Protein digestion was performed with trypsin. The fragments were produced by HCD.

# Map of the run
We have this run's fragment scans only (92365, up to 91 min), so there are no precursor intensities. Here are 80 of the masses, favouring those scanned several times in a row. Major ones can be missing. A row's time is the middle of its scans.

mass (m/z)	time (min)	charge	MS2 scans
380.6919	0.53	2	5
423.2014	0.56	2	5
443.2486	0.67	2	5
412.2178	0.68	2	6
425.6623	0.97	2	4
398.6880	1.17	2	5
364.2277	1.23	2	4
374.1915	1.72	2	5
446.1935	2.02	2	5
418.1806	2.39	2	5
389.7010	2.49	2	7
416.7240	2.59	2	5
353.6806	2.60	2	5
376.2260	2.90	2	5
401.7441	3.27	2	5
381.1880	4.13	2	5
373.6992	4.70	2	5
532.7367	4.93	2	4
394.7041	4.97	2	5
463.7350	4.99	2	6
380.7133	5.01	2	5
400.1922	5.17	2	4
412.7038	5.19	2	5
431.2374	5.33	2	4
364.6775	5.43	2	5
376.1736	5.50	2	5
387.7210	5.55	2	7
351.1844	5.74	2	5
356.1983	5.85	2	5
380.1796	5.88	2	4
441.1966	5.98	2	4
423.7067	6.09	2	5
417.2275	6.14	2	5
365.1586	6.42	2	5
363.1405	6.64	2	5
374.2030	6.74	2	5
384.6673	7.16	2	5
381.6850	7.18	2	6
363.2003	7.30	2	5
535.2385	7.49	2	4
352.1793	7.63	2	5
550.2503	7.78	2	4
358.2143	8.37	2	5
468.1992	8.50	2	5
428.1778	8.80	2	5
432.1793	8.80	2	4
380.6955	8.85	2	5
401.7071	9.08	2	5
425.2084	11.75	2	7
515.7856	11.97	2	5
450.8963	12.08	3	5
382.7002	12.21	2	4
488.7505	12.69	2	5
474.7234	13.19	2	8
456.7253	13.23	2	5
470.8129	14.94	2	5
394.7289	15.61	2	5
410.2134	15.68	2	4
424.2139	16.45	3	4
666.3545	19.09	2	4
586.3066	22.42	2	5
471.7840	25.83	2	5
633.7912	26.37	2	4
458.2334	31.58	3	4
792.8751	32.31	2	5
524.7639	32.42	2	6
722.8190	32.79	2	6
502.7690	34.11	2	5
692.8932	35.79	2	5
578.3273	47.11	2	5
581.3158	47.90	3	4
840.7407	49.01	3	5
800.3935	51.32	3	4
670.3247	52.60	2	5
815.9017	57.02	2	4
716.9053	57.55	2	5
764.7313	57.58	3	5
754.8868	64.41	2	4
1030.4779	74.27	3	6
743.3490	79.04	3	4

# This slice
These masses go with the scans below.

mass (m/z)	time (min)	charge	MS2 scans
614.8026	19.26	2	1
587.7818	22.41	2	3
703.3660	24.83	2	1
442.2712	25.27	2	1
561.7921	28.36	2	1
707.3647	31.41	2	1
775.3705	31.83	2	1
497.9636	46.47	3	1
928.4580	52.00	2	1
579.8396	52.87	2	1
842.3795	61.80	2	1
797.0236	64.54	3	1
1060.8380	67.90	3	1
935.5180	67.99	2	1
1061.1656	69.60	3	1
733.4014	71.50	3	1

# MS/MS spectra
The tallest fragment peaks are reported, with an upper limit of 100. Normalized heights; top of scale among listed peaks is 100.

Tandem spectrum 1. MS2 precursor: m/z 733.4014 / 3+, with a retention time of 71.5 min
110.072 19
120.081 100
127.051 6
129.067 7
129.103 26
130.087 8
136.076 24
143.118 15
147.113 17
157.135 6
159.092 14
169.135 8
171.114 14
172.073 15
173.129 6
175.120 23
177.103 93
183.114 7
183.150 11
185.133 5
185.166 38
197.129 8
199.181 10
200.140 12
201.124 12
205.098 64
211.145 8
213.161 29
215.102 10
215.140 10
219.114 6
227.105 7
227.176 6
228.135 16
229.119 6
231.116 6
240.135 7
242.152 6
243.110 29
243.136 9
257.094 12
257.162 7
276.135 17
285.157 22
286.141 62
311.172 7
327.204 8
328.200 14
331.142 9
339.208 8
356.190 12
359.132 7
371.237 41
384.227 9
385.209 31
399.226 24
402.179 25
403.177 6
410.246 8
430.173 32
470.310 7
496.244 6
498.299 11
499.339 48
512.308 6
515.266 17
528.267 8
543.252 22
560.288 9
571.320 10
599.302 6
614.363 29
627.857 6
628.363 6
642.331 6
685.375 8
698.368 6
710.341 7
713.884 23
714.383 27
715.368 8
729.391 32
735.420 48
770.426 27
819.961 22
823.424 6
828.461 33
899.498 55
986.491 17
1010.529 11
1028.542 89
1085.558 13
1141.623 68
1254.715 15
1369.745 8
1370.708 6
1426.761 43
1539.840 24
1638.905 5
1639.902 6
Likeliest peptide: GFAGNIVLGDIIEAVDDKPVR
Probability correct: 99%
What each peak is:
  120.081 imm. F
  129.067 internal AG
  143.118 internal LG-CO
  169.135 internal PV-CO
  171.114 internal LG
  172.073 internal GN
  175.120 y1
  177.103 a2
  185.166 internal IV-CO
  197.129 internal PV
  199.181 internal II-CO
  200.140 internal NI-CO
  201.124 internal DI-CO
  205.098 b2
  213.161 internal IV
  215.102 internal VD
  215.140 internal IE-CO
  219.114 internal FA
  227.176 internal II
  228.135 internal NI
  229.119 internal DI
  243.110 internal AGN
  243.136 internal IE
  257.162 y2-NH3
  276.135 b3
  285.157 internal GNI
  286.141 internal LGD
  327.204 internal NIV
  356.190 y6-H2O^2+
  371.237 y3
  384.227 internal GNIV
  385.209 internal VLGD
  399.226 internal LGDI
  430.173 b5-NH3
  499.339 y4
  543.252 b6-NH3
  560.288 b6
  571.320 y10^2+
  614.363 y5
  627.857 y11^2+
  628.363 y11^2+ iso1
  642.331 b7-NH3
  685.375 y12^2+
  713.884 y13^2+
  714.383 y13^2+ iso1
  729.391 y6
  770.426 y14^2+
  819.961 y15^2+
  828.461 y7
  899.498 y8
  1010.529 y9-H2O
  1028.542 y9
  1141.623 y10
  1254.715 y11
  1369.745 y12
  1426.761 y13
  1539.840 y14
  1638.905 y15
  1639.902 y15 iso1

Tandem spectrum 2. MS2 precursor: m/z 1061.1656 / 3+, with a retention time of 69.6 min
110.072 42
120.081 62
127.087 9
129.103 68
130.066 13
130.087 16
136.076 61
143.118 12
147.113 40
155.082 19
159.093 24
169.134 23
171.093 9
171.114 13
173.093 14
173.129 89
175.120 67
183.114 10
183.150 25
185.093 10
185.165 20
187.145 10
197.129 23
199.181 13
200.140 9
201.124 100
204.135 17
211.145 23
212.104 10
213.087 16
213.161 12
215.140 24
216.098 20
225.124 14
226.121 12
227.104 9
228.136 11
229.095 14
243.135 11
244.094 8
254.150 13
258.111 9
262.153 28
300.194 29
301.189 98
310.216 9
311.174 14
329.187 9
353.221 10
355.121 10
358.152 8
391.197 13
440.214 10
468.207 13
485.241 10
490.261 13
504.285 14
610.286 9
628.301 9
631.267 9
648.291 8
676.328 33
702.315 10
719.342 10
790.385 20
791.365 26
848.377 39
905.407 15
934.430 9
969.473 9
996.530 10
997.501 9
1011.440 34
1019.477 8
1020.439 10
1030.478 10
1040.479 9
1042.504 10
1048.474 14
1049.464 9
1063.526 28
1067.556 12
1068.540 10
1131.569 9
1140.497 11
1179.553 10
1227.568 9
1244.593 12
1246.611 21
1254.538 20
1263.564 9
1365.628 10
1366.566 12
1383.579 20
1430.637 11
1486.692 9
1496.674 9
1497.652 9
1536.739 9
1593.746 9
Likeliest peptide: QENLYASQGGPVILSQIENEYGN[Deamidated]GDIESR
Probability correct: 98%
What each peak is:
  136.076 imm. Y
  175.120 y1
  212.104 internal GGP
  254.150 internal GPV
  258.111 b2
  262.153 y2
  310.216 internal PVI
  311.174 internal GGPV
  329.187 internal LSQ
  355.121 b3-NH3
  391.197 y3
  468.207 b4-NH3
  485.241 b4
  504.285 y4
  631.267 b5-NH3
  648.291 b5
  676.328 y6
  702.315 b6-NH3
  719.342 b6
  791.365 y7
  848.377 y8
  934.430 b8
  969.473 y17^2+
  1011.440 y9
  1030.478 b10-H2O
  1048.474 b10
  1140.497 y10
  1179.553 y22-H2O^2+
  1227.568 b12-NH3
  1244.593 b12
  1254.538 y11
  1366.566 y12-NH3
  1383.579 y12
  1496.674 y13

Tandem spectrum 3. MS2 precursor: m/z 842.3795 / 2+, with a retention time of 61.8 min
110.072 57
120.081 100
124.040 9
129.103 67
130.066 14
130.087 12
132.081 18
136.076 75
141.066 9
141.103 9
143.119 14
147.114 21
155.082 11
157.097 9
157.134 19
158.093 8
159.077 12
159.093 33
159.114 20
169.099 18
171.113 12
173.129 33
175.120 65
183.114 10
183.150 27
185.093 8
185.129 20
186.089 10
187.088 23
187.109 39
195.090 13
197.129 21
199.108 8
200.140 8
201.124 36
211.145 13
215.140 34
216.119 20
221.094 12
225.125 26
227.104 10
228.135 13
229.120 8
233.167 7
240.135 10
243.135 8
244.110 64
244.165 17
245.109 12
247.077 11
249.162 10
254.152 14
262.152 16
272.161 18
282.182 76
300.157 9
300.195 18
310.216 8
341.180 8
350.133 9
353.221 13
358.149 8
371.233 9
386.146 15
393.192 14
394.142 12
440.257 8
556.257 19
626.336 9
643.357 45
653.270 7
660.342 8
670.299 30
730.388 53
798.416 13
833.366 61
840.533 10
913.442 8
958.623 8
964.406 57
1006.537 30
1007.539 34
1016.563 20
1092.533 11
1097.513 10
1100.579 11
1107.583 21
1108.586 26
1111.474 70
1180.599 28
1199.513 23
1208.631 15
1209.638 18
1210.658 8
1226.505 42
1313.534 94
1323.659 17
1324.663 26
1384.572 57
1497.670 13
Likeliest peptide: VSLASDFMYNYMSR
Probability correct: 99%
What each peak is:
  120.081 imm. F
  136.076 imm. Y
  141.066 internal AS-H2O
  157.134 internal LA-CO
  158.093 y1-NH3
  159.077 internal AS
  159.114 a2
  169.099 b2-H2O
  173.129 internal SL-CO
  175.120 y1
  183.114 internal SL-H2O
  185.129 internal LA
  187.109 b2
  201.124 internal SL
  254.152 internal SLA-H2O
  262.152 y2
  272.161 internal SLA
  282.182 b3-H2O
  300.195 b3
  350.133 internal SDF
  353.221 b4-H2O
  371.233 b4
  393.192 y3
  394.142 internal DFM
  440.257 b5-H2O
  556.257 y4
  653.270 y5-NH3
  670.299 y5
  833.366 y6
  964.406 y7
  1111.474 y8
  1226.505 y9
  1313.534 y10
  1384.572 y11
  1497.670 y12

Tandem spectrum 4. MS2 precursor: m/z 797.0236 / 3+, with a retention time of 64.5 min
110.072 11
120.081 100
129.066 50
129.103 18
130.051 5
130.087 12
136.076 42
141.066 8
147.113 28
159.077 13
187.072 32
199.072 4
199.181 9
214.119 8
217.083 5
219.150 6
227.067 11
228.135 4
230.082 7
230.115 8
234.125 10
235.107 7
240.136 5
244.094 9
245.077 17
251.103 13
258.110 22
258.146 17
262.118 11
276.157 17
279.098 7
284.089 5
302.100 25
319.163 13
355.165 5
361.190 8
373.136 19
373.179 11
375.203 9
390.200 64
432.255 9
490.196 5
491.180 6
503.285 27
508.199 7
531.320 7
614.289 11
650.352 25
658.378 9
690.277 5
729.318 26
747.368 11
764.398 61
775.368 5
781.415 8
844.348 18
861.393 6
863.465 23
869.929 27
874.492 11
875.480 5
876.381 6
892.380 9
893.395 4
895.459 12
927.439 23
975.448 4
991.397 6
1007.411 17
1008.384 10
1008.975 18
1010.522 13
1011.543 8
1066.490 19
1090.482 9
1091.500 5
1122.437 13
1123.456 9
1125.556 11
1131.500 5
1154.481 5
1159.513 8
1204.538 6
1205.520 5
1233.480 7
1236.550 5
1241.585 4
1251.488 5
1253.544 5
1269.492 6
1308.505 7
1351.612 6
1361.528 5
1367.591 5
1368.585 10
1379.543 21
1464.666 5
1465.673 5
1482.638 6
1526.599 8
Likeliest peptide: AGEDYDGGRDLDDFVNFINEK
Probability correct: 99%
What each peak is:
  120.081 imm. F
  129.066 b2
  129.103 y1-H2O
  130.087 y1-NH3
  136.076 imm. Y
  147.113 y1
  159.077 internal GE-CO
  187.072 internal GE
  214.119 internal VN
  217.083 internal ED-CO
  227.067 internal ED-H2O
  228.135 internal IN
  230.115 a3
  234.125 internal NF-CO
  244.094 internal NE
  245.077 internal ED
  251.103 internal DY-CO
  258.110 b3
  258.146 y2-H2O
  262.118 internal NF
  276.157 y2
  279.098 internal DY
  284.089 internal GED-H2O
  302.100 internal GED
  361.190 internal FVN
  373.136 b4
  375.203 internal NFI
  390.200 y3
  503.285 y4
  650.352 y5
  690.277 b13^2+
  747.368 y6-NH3
  764.398 y6
  863.465 y7
  869.929 y15^2+
  927.439 y16^2+
  1008.975 y17^2+
  1066.490 y18^2+
  1125.556 y9
  1159.513 y20^2+
  1361.528 b13-H2O
  1379.543 b13
  1526.599 b14

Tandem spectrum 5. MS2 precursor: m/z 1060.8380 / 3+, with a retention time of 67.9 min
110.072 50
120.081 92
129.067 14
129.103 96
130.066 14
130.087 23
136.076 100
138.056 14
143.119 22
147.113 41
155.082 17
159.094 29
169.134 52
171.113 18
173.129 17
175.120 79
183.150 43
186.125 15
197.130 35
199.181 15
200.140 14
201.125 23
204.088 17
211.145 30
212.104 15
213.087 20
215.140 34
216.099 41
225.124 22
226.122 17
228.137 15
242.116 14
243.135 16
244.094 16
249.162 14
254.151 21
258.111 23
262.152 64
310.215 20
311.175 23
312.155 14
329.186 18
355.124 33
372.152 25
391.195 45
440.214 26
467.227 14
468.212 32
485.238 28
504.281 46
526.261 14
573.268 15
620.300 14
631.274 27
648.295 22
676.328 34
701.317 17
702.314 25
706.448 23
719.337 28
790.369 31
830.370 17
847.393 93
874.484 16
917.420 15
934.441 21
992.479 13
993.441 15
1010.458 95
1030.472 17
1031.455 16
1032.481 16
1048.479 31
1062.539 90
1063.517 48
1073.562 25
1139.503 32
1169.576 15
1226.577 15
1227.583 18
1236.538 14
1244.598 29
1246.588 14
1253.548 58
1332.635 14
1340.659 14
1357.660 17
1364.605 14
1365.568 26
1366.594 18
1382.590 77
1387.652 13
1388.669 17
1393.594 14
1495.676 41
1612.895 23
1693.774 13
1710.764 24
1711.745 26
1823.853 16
Compared with scan 2, this peptide measures about 0.98 Da lighter. Recurring here: that scan's b8, b10, b12, y1, y2, y3, y4 and y6. Moved by the same mass: that scan's y7 to 790.369, y8 to 847.393, y9 to 1010.458, y10 to 1139.503, y11 to 1253.548.
Likeliest peptide: QENLYASQGGPVILSQIENEYGNGDIESR
Probability correct: 99%
What each peak is:
  136.076 imm. Y
  155.082 internal GP
  169.134 internal PV-CO
  173.129 internal LS-CO
  175.120 y1
  197.130 internal PV
  200.140 internal NL-CO
  201.125 internal LS
  212.104 internal GGP
  215.140 internal IE-CO
  216.099 internal SQ
  225.124 internal IE-H2O
  228.137 internal NL
  243.135 internal IE
  244.094 internal EN
  254.151 internal GPV
  258.111 b2
  262.152 y2
  310.215 internal PVI
  311.175 internal GGPV
  329.186 internal LSQ
  355.124 b3-NH3
  372.152 b3
  391.195 y3
  467.227 b4-H2O
  468.212 b4-NH3
  485.238 b4
  504.281 y4
  631.274 b5-NH3
  648.295 b5
  676.328 y6
  702.314 b6-NH3
  719.337 b6
  790.369 y7
  830.370 y8-NH3
  847.393 y8
  934.441 b8
  993.441 y9-NH3
  1010.458 y9
  1030.472 b10-H2O
  1031.455 b10-NH3
  1048.479 b10
  1139.503 y10
  1226.577 b12-H2O
  1227.583 b12-NH3
  1244.598 b12
  1253.548 y11
  1340.659 b13-NH3
  1365.568 y12-NH3
  1382.590 y12
  1495.676 y13
  1710.764 y15
  1823.853 y16

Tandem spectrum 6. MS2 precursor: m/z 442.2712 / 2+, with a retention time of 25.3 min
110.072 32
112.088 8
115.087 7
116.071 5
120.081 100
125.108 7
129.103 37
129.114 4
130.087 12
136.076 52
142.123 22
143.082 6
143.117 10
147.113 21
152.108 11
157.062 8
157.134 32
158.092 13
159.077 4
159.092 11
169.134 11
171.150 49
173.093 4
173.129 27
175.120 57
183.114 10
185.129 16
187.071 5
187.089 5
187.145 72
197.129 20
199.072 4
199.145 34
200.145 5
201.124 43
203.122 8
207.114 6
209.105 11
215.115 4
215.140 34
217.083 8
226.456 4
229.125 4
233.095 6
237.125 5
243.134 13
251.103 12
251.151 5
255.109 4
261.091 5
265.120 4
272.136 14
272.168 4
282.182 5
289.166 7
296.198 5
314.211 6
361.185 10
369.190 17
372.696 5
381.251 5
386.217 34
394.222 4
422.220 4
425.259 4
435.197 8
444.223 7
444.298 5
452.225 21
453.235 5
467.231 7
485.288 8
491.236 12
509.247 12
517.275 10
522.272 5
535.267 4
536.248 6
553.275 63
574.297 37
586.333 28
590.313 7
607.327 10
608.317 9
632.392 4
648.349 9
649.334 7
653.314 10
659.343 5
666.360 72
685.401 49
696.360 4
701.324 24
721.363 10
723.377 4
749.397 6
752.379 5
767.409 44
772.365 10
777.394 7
Likeliest peptide: VVVTVPGGR
Probability correct: 99%
What each peak is:
  112.088 imm. R-NH3
  129.114 imm. R
  158.092 y1-NH3
  171.150 a2
  175.120 y1
  199.145 b2
  215.115 y2-NH3
  272.136 y3-NH3
  289.166 y3
  369.190 y4-NH3
  381.251 b4-H2O
  386.217 y4
  485.288 y5
  586.333 y6
  685.401 y7

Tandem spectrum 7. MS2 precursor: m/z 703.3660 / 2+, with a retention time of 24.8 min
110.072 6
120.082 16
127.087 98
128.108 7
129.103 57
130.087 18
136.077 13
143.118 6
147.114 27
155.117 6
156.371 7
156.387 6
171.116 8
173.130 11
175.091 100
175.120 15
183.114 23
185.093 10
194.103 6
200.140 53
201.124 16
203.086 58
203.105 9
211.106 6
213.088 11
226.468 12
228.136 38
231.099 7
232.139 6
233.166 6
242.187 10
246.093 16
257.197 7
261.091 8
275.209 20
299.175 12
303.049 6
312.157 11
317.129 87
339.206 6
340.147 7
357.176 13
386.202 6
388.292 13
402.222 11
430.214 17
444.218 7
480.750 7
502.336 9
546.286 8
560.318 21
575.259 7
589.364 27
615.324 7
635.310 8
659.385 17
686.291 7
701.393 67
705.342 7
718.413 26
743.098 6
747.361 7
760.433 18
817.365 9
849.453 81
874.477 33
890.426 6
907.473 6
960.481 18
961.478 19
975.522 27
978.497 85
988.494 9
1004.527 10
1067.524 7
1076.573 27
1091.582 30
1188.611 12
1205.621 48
Likeliest peptide: VTETTNTVNLTGR
Probability correct: 99%
What each peak is:
  173.130 a2
  175.120 y1
  183.114 b2-H2O
  201.124 b2
  232.139 y2
  312.157 b3-H2O
  560.318 y5
  659.385 y6
  747.361 b7
  760.433 y7
  874.477 y8
  975.522 y9
  1076.573 y10
  1205.621 y11

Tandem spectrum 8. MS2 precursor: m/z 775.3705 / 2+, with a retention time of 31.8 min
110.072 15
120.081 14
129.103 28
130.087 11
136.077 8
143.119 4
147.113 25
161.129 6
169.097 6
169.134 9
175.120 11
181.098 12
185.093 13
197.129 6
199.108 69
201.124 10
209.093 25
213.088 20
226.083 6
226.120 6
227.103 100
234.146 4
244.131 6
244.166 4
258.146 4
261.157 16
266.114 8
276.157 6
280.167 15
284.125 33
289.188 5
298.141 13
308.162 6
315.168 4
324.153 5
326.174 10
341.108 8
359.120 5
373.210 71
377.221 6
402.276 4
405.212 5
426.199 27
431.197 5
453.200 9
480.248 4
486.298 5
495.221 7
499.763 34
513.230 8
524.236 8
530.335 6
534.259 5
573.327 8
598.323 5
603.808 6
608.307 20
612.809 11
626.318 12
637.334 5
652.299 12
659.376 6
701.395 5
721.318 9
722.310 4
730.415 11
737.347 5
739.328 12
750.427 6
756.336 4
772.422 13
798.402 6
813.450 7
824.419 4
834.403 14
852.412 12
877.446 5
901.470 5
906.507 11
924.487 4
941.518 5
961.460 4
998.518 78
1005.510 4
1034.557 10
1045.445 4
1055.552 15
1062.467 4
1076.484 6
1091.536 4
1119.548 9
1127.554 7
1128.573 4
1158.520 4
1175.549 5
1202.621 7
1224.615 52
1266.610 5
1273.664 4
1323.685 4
Likeliest peptide: no confident match

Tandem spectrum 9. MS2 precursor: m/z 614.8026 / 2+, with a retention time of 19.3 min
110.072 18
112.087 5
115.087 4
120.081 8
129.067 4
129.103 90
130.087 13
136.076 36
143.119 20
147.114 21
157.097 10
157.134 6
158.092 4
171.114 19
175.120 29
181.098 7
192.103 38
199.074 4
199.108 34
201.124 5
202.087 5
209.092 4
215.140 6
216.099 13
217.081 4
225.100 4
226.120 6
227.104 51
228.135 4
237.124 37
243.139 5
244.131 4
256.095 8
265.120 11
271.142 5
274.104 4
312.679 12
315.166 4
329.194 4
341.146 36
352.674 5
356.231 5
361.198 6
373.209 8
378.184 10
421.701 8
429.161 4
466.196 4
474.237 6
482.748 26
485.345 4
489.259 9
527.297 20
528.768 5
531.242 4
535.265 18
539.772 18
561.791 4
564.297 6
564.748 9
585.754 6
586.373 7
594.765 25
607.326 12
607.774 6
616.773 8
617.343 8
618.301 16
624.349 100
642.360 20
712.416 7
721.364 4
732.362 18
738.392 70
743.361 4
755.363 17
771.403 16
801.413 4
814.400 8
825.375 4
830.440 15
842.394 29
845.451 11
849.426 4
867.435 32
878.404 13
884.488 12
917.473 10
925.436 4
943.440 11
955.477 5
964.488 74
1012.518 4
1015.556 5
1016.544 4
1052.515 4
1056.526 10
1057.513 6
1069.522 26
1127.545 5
Likeliest peptide: YTPENPPTGPR
Probability correct: 99%
What each peak is:
  112.087 imm. R-NH3
  136.076 imm. Y
  158.092 y1-NH3
  175.120 y1
  237.124 a2
  265.120 b2
  312.679 y6^2+
  329.194 y3
  341.146 internal PEN
  474.237 y9-NH3^2+
  482.748 y9^2+
  527.297 y5
  607.326 y6-NH3
  624.349 y6
  721.364 y7-NH3
  738.392 y7
  849.426 y8-H2O
  867.435 y8
  964.488 y9
Probably co-isolated: GVGGLSHEQWR, charge 2, m/z 613.31; its peaks: b2 157.097, b4 271.142, y2 361.198, y3 489.259, y4 618.301, y5 755.363, y6 842.394, y7 955.477, y9 1069.522

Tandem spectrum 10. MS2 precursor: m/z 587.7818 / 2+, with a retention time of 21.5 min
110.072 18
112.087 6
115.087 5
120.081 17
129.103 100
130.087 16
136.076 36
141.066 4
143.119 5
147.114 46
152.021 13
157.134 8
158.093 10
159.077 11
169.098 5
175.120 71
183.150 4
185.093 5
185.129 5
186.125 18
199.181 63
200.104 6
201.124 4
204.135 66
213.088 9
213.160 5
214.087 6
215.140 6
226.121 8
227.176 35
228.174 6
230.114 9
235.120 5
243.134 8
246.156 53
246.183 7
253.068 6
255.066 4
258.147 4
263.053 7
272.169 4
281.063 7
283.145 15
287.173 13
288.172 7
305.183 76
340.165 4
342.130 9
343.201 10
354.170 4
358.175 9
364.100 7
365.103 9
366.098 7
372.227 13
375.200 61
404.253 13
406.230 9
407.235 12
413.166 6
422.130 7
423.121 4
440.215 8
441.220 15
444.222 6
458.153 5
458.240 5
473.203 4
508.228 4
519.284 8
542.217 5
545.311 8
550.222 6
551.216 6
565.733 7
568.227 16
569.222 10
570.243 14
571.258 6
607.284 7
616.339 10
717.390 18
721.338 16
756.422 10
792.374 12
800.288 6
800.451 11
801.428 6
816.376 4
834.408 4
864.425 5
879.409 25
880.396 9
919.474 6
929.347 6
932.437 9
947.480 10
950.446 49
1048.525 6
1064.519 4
Likeliest peptide: YFM[Oxidation]TATTAPR
Probability correct: 80%
What each peak is:
  112.087 imm. R-NH3
  120.081 imm. F
  136.076 imm. Y
  158.093 y1-NH3
  175.120 y1
  272.169 y2
  283.145 a2
  545.311 y5
  616.339 y6
  717.390 y7
  864.425 y8

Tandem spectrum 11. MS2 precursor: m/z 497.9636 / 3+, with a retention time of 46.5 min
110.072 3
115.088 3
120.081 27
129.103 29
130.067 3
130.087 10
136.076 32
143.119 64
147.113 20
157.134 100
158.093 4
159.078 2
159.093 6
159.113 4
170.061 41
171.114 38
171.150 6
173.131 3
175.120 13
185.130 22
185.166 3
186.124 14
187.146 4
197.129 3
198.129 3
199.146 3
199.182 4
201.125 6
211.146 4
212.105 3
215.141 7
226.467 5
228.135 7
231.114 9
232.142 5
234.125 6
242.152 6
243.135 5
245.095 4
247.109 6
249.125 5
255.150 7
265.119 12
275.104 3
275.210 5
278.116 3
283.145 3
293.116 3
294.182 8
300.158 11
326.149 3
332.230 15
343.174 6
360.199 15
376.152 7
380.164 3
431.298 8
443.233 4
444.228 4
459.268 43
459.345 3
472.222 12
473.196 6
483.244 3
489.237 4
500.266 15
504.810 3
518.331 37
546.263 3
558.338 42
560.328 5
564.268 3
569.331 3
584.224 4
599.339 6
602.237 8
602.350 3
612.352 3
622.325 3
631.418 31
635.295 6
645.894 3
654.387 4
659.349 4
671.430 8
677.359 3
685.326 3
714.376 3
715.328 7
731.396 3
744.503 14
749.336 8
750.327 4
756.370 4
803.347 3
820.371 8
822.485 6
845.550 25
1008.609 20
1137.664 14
Likeliest peptide: ALGIEYTIISVGKK
Probability correct: 99%
What each peak is:
  129.103 y1-H2O
  130.087 y1-NH3
  136.076 imm. Y
  147.113 y1
  157.134 a2
  185.130 b2
  242.152 b3
  275.210 y2
  300.158 internal GIE
  332.230 y3
  431.298 y4
  504.810 y9^2+
  518.331 y5
  560.328 y10-H2O^2+
  569.331 y10^2+
  631.418 y6
  654.387 y12^2+
  744.503 y7
  845.550 y8
  1008.609 y9
  1137.664 y10

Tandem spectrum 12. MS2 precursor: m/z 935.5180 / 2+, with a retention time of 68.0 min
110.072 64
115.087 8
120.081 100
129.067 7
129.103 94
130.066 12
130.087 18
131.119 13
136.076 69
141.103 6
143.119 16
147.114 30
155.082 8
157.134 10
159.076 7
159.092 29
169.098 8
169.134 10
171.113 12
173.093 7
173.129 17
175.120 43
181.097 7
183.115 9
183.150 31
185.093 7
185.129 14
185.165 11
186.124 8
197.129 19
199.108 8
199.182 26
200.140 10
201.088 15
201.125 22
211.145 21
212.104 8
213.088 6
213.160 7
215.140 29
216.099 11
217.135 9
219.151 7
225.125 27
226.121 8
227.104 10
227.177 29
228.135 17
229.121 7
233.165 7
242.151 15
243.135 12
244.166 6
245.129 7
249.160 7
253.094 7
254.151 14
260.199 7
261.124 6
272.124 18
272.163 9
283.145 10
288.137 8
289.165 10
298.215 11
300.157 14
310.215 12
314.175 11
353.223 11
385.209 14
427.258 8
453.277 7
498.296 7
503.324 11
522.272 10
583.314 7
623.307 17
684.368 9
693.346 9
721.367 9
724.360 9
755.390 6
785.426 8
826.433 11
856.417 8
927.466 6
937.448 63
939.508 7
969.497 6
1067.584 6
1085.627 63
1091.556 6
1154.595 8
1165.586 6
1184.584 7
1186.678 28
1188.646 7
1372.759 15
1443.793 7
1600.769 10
Likeliest peptide: LLAEAWTPESGLVTAALK
Probability correct: 99%
What each peak is:
  129.103 y1-H2O
  130.087 y1-NH3
  147.114 y1
  159.092 imm. W
  199.182 a2
  227.177 b2
  260.199 y2
  298.215 b3
  427.258 b4
  498.296 b5
  503.324 y5
  785.426 b7
  1085.627 y11
  1186.678 y12
  1372.759 y13
  1443.793 y14

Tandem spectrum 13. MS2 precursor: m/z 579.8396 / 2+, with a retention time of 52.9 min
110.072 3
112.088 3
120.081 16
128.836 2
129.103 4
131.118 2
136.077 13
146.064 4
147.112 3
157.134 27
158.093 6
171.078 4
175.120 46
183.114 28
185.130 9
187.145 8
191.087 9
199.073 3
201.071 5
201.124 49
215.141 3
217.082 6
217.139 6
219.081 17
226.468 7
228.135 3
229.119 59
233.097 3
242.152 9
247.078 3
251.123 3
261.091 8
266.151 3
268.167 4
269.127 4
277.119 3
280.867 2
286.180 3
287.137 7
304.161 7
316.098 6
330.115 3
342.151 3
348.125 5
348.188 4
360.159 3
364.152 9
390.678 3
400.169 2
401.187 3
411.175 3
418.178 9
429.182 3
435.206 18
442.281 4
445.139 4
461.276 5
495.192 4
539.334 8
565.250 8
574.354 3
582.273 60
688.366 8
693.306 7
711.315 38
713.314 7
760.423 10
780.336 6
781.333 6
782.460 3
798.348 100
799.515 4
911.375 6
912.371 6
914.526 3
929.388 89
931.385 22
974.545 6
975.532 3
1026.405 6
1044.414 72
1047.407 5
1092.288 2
Likeliest peptide: AITLGEILNSK
Probability correct: 90%
What each peak is:
  129.103 y1-H2O
  147.112 y1
  157.134 a2
  185.130 b2
  268.167 b3-H2O
  286.180 b3
  348.188 y3
  461.276 y4
  574.354 y5
  760.423 y7
  974.545 y9
Probably co-isolated: LDMSEFMER, charge 2, m/z 579.25; its peaks: y1 175.120, b2 229.119, y2 304.161, b3 360.159, y3 435.206, y4 582.273, y5 711.315, y6 798.348, y7 929.388, y8 1044.414

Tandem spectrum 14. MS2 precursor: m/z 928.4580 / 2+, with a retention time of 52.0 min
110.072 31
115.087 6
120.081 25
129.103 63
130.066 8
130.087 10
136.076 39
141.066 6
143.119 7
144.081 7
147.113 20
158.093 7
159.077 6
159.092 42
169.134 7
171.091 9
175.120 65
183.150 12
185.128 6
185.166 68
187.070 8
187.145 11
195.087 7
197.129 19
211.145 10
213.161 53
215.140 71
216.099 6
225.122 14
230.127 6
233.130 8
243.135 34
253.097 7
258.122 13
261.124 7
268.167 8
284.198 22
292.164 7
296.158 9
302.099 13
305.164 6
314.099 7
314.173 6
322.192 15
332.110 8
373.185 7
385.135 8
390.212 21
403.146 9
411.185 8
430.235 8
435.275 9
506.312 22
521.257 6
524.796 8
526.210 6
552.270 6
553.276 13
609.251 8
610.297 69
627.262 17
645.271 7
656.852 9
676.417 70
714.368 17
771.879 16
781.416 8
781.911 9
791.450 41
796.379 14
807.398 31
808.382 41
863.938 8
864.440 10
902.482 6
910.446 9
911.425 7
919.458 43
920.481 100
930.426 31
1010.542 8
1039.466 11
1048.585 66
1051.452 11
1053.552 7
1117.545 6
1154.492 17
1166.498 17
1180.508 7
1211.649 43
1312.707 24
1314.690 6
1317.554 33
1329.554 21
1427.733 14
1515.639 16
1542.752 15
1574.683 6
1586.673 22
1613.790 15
Likeliest peptide: ELADDTYKEDGIALFR
Probability correct: 99%
What each peak is:
  120.081 imm. F
  136.076 imm. Y
  158.093 y1-NH3
  175.120 y1
  185.128 internal LA
  215.140 a2
  225.122 b2-H2O
  243.135 b2
  296.158 b3-H2O
  302.099 internal ADD
  305.164 y2-NH3
  314.099 internal DDT-H2O
  314.173 b3
  322.192 y2
  332.110 internal DDT
  403.146 internal ADDT
  411.185 b4-H2O
  435.275 y3
  506.312 y4
  524.796 y9^2+
  627.262 b6-H2O
  645.271 b6
  656.852 y11^2+
  676.417 y6
  714.368 y12^2+
  771.879 y13^2+
  791.450 y7
  807.398 y14^2+
  863.938 y15^2+
  864.440 y15^2+ iso1
  902.482 y8-H2O
  919.458 prec-H2O^2+
  920.481 y8
  1048.585 y9
  1180.508 b10
  1211.649 y10
  1312.707 y11
  1427.733 y12
  1542.752 y13
  1613.790 y14

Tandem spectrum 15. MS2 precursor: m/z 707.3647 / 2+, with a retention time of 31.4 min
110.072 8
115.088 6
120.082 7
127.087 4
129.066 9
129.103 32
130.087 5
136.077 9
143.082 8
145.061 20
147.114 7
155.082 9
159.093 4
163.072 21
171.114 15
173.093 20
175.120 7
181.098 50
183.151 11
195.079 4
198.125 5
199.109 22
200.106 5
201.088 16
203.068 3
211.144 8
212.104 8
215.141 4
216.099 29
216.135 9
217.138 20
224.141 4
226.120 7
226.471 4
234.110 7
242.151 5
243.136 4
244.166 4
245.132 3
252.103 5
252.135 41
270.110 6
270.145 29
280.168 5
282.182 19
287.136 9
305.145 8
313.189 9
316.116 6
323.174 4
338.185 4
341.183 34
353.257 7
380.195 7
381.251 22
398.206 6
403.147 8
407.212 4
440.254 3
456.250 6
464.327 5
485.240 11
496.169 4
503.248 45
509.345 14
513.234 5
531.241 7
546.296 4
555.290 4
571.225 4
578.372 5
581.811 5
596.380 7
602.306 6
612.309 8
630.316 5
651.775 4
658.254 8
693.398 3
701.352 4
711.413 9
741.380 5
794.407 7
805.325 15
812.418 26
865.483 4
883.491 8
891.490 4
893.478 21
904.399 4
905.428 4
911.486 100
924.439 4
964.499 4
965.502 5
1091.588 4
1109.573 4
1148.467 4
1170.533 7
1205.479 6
Likeliest peptide: AEDSKPLAVPTAAGS
Probability correct: 99%
What each peak is:
  145.061 y2-H2O
  163.072 y2
  173.093 a2
  201.088 b2
  216.099 y3-H2O
  234.110 y3
  252.135 internal PTA-H2O
  270.145 internal PTA
  282.182 internal PLA
  287.136 y4-H2O
  305.145 y4
  313.189 internal SKP
  316.116 b3
  341.183 internal PTAA
  381.251 internal PLAV
  398.206 internal PTAAG
  403.147 b4
  456.250 b9^2+
  485.240 y6-H2O
  503.248 y6
  513.234 b5-H2O
  531.241 b5
  546.296 b11-H2O^2+
  555.290 b11^2+
  581.811 b12-H2O^2+
  741.380 b7
  794.407 b8-H2O
  812.418 b8
  865.483 y10-H2O
  883.491 y10
  893.478 b9-H2O
  911.486 b9
  1091.588 b11-H2O
  1109.573 b11

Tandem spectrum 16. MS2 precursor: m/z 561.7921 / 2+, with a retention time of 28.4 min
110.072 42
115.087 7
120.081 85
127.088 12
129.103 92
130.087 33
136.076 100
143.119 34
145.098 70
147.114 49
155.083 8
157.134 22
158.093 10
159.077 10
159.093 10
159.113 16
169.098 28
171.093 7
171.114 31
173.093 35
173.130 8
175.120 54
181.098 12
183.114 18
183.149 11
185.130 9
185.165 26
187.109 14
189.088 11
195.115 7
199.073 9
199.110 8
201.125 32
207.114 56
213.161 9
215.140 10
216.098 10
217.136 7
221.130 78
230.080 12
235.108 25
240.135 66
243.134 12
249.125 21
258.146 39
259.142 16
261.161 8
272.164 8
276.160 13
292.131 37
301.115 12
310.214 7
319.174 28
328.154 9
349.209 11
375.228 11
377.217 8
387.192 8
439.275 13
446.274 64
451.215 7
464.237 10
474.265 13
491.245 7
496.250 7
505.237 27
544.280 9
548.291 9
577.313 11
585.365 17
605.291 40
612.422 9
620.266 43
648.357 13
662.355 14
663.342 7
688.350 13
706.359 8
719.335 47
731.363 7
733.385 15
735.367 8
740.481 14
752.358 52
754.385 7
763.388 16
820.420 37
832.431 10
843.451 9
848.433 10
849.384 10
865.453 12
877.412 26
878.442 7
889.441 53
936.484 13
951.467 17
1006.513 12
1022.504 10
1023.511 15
Likeliest peptide: VSALFGGTQDK
Probability correct: 99%
What each peak is:
  120.081 imm. F
  129.103 y1-H2O
  130.087 y1-NH3
  147.114 y1
  159.113 a2
  169.098 b2-H2O
  187.109 b2
  216.098 internal GGT
  240.135 b3-H2O
  258.146 b3
  491.245 y4
  605.291 y6
  733.385 b8
  752.358 y7
  843.451 b9-H2O
  865.453 y8
  936.484 y9
  1023.511 y10

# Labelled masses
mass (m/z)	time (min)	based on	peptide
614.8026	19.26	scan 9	YTPENPPTGPR
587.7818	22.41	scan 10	YFM[Oxidation]TATTAPR (uncertain)
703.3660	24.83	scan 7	VTETTNTVNLTGR
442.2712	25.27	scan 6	VVVTVPGGR
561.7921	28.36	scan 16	VSALFGGTQDK
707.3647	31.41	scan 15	AEDSKPLAVPTAAGS
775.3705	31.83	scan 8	unknown
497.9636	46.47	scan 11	ALGIEYTIISVGKK
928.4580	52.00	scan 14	ELADDTYKEDGIALFR
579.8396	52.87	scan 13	AITLGEILNSK
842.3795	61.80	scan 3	VSLASDFMYNYMSR
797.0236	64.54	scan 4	AGEDYDGGRDLDDFVNFINEK
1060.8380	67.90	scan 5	QENLYASQGGPVILSQIENEYGNGDIESR
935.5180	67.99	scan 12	LLAEAWTPESGLVTAALK
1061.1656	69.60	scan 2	QENLYASQGGPVILSQIENEYGN[Deamidated]GDIESR
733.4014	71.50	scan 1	GFAGNIVLGDIIEAVDDKPVR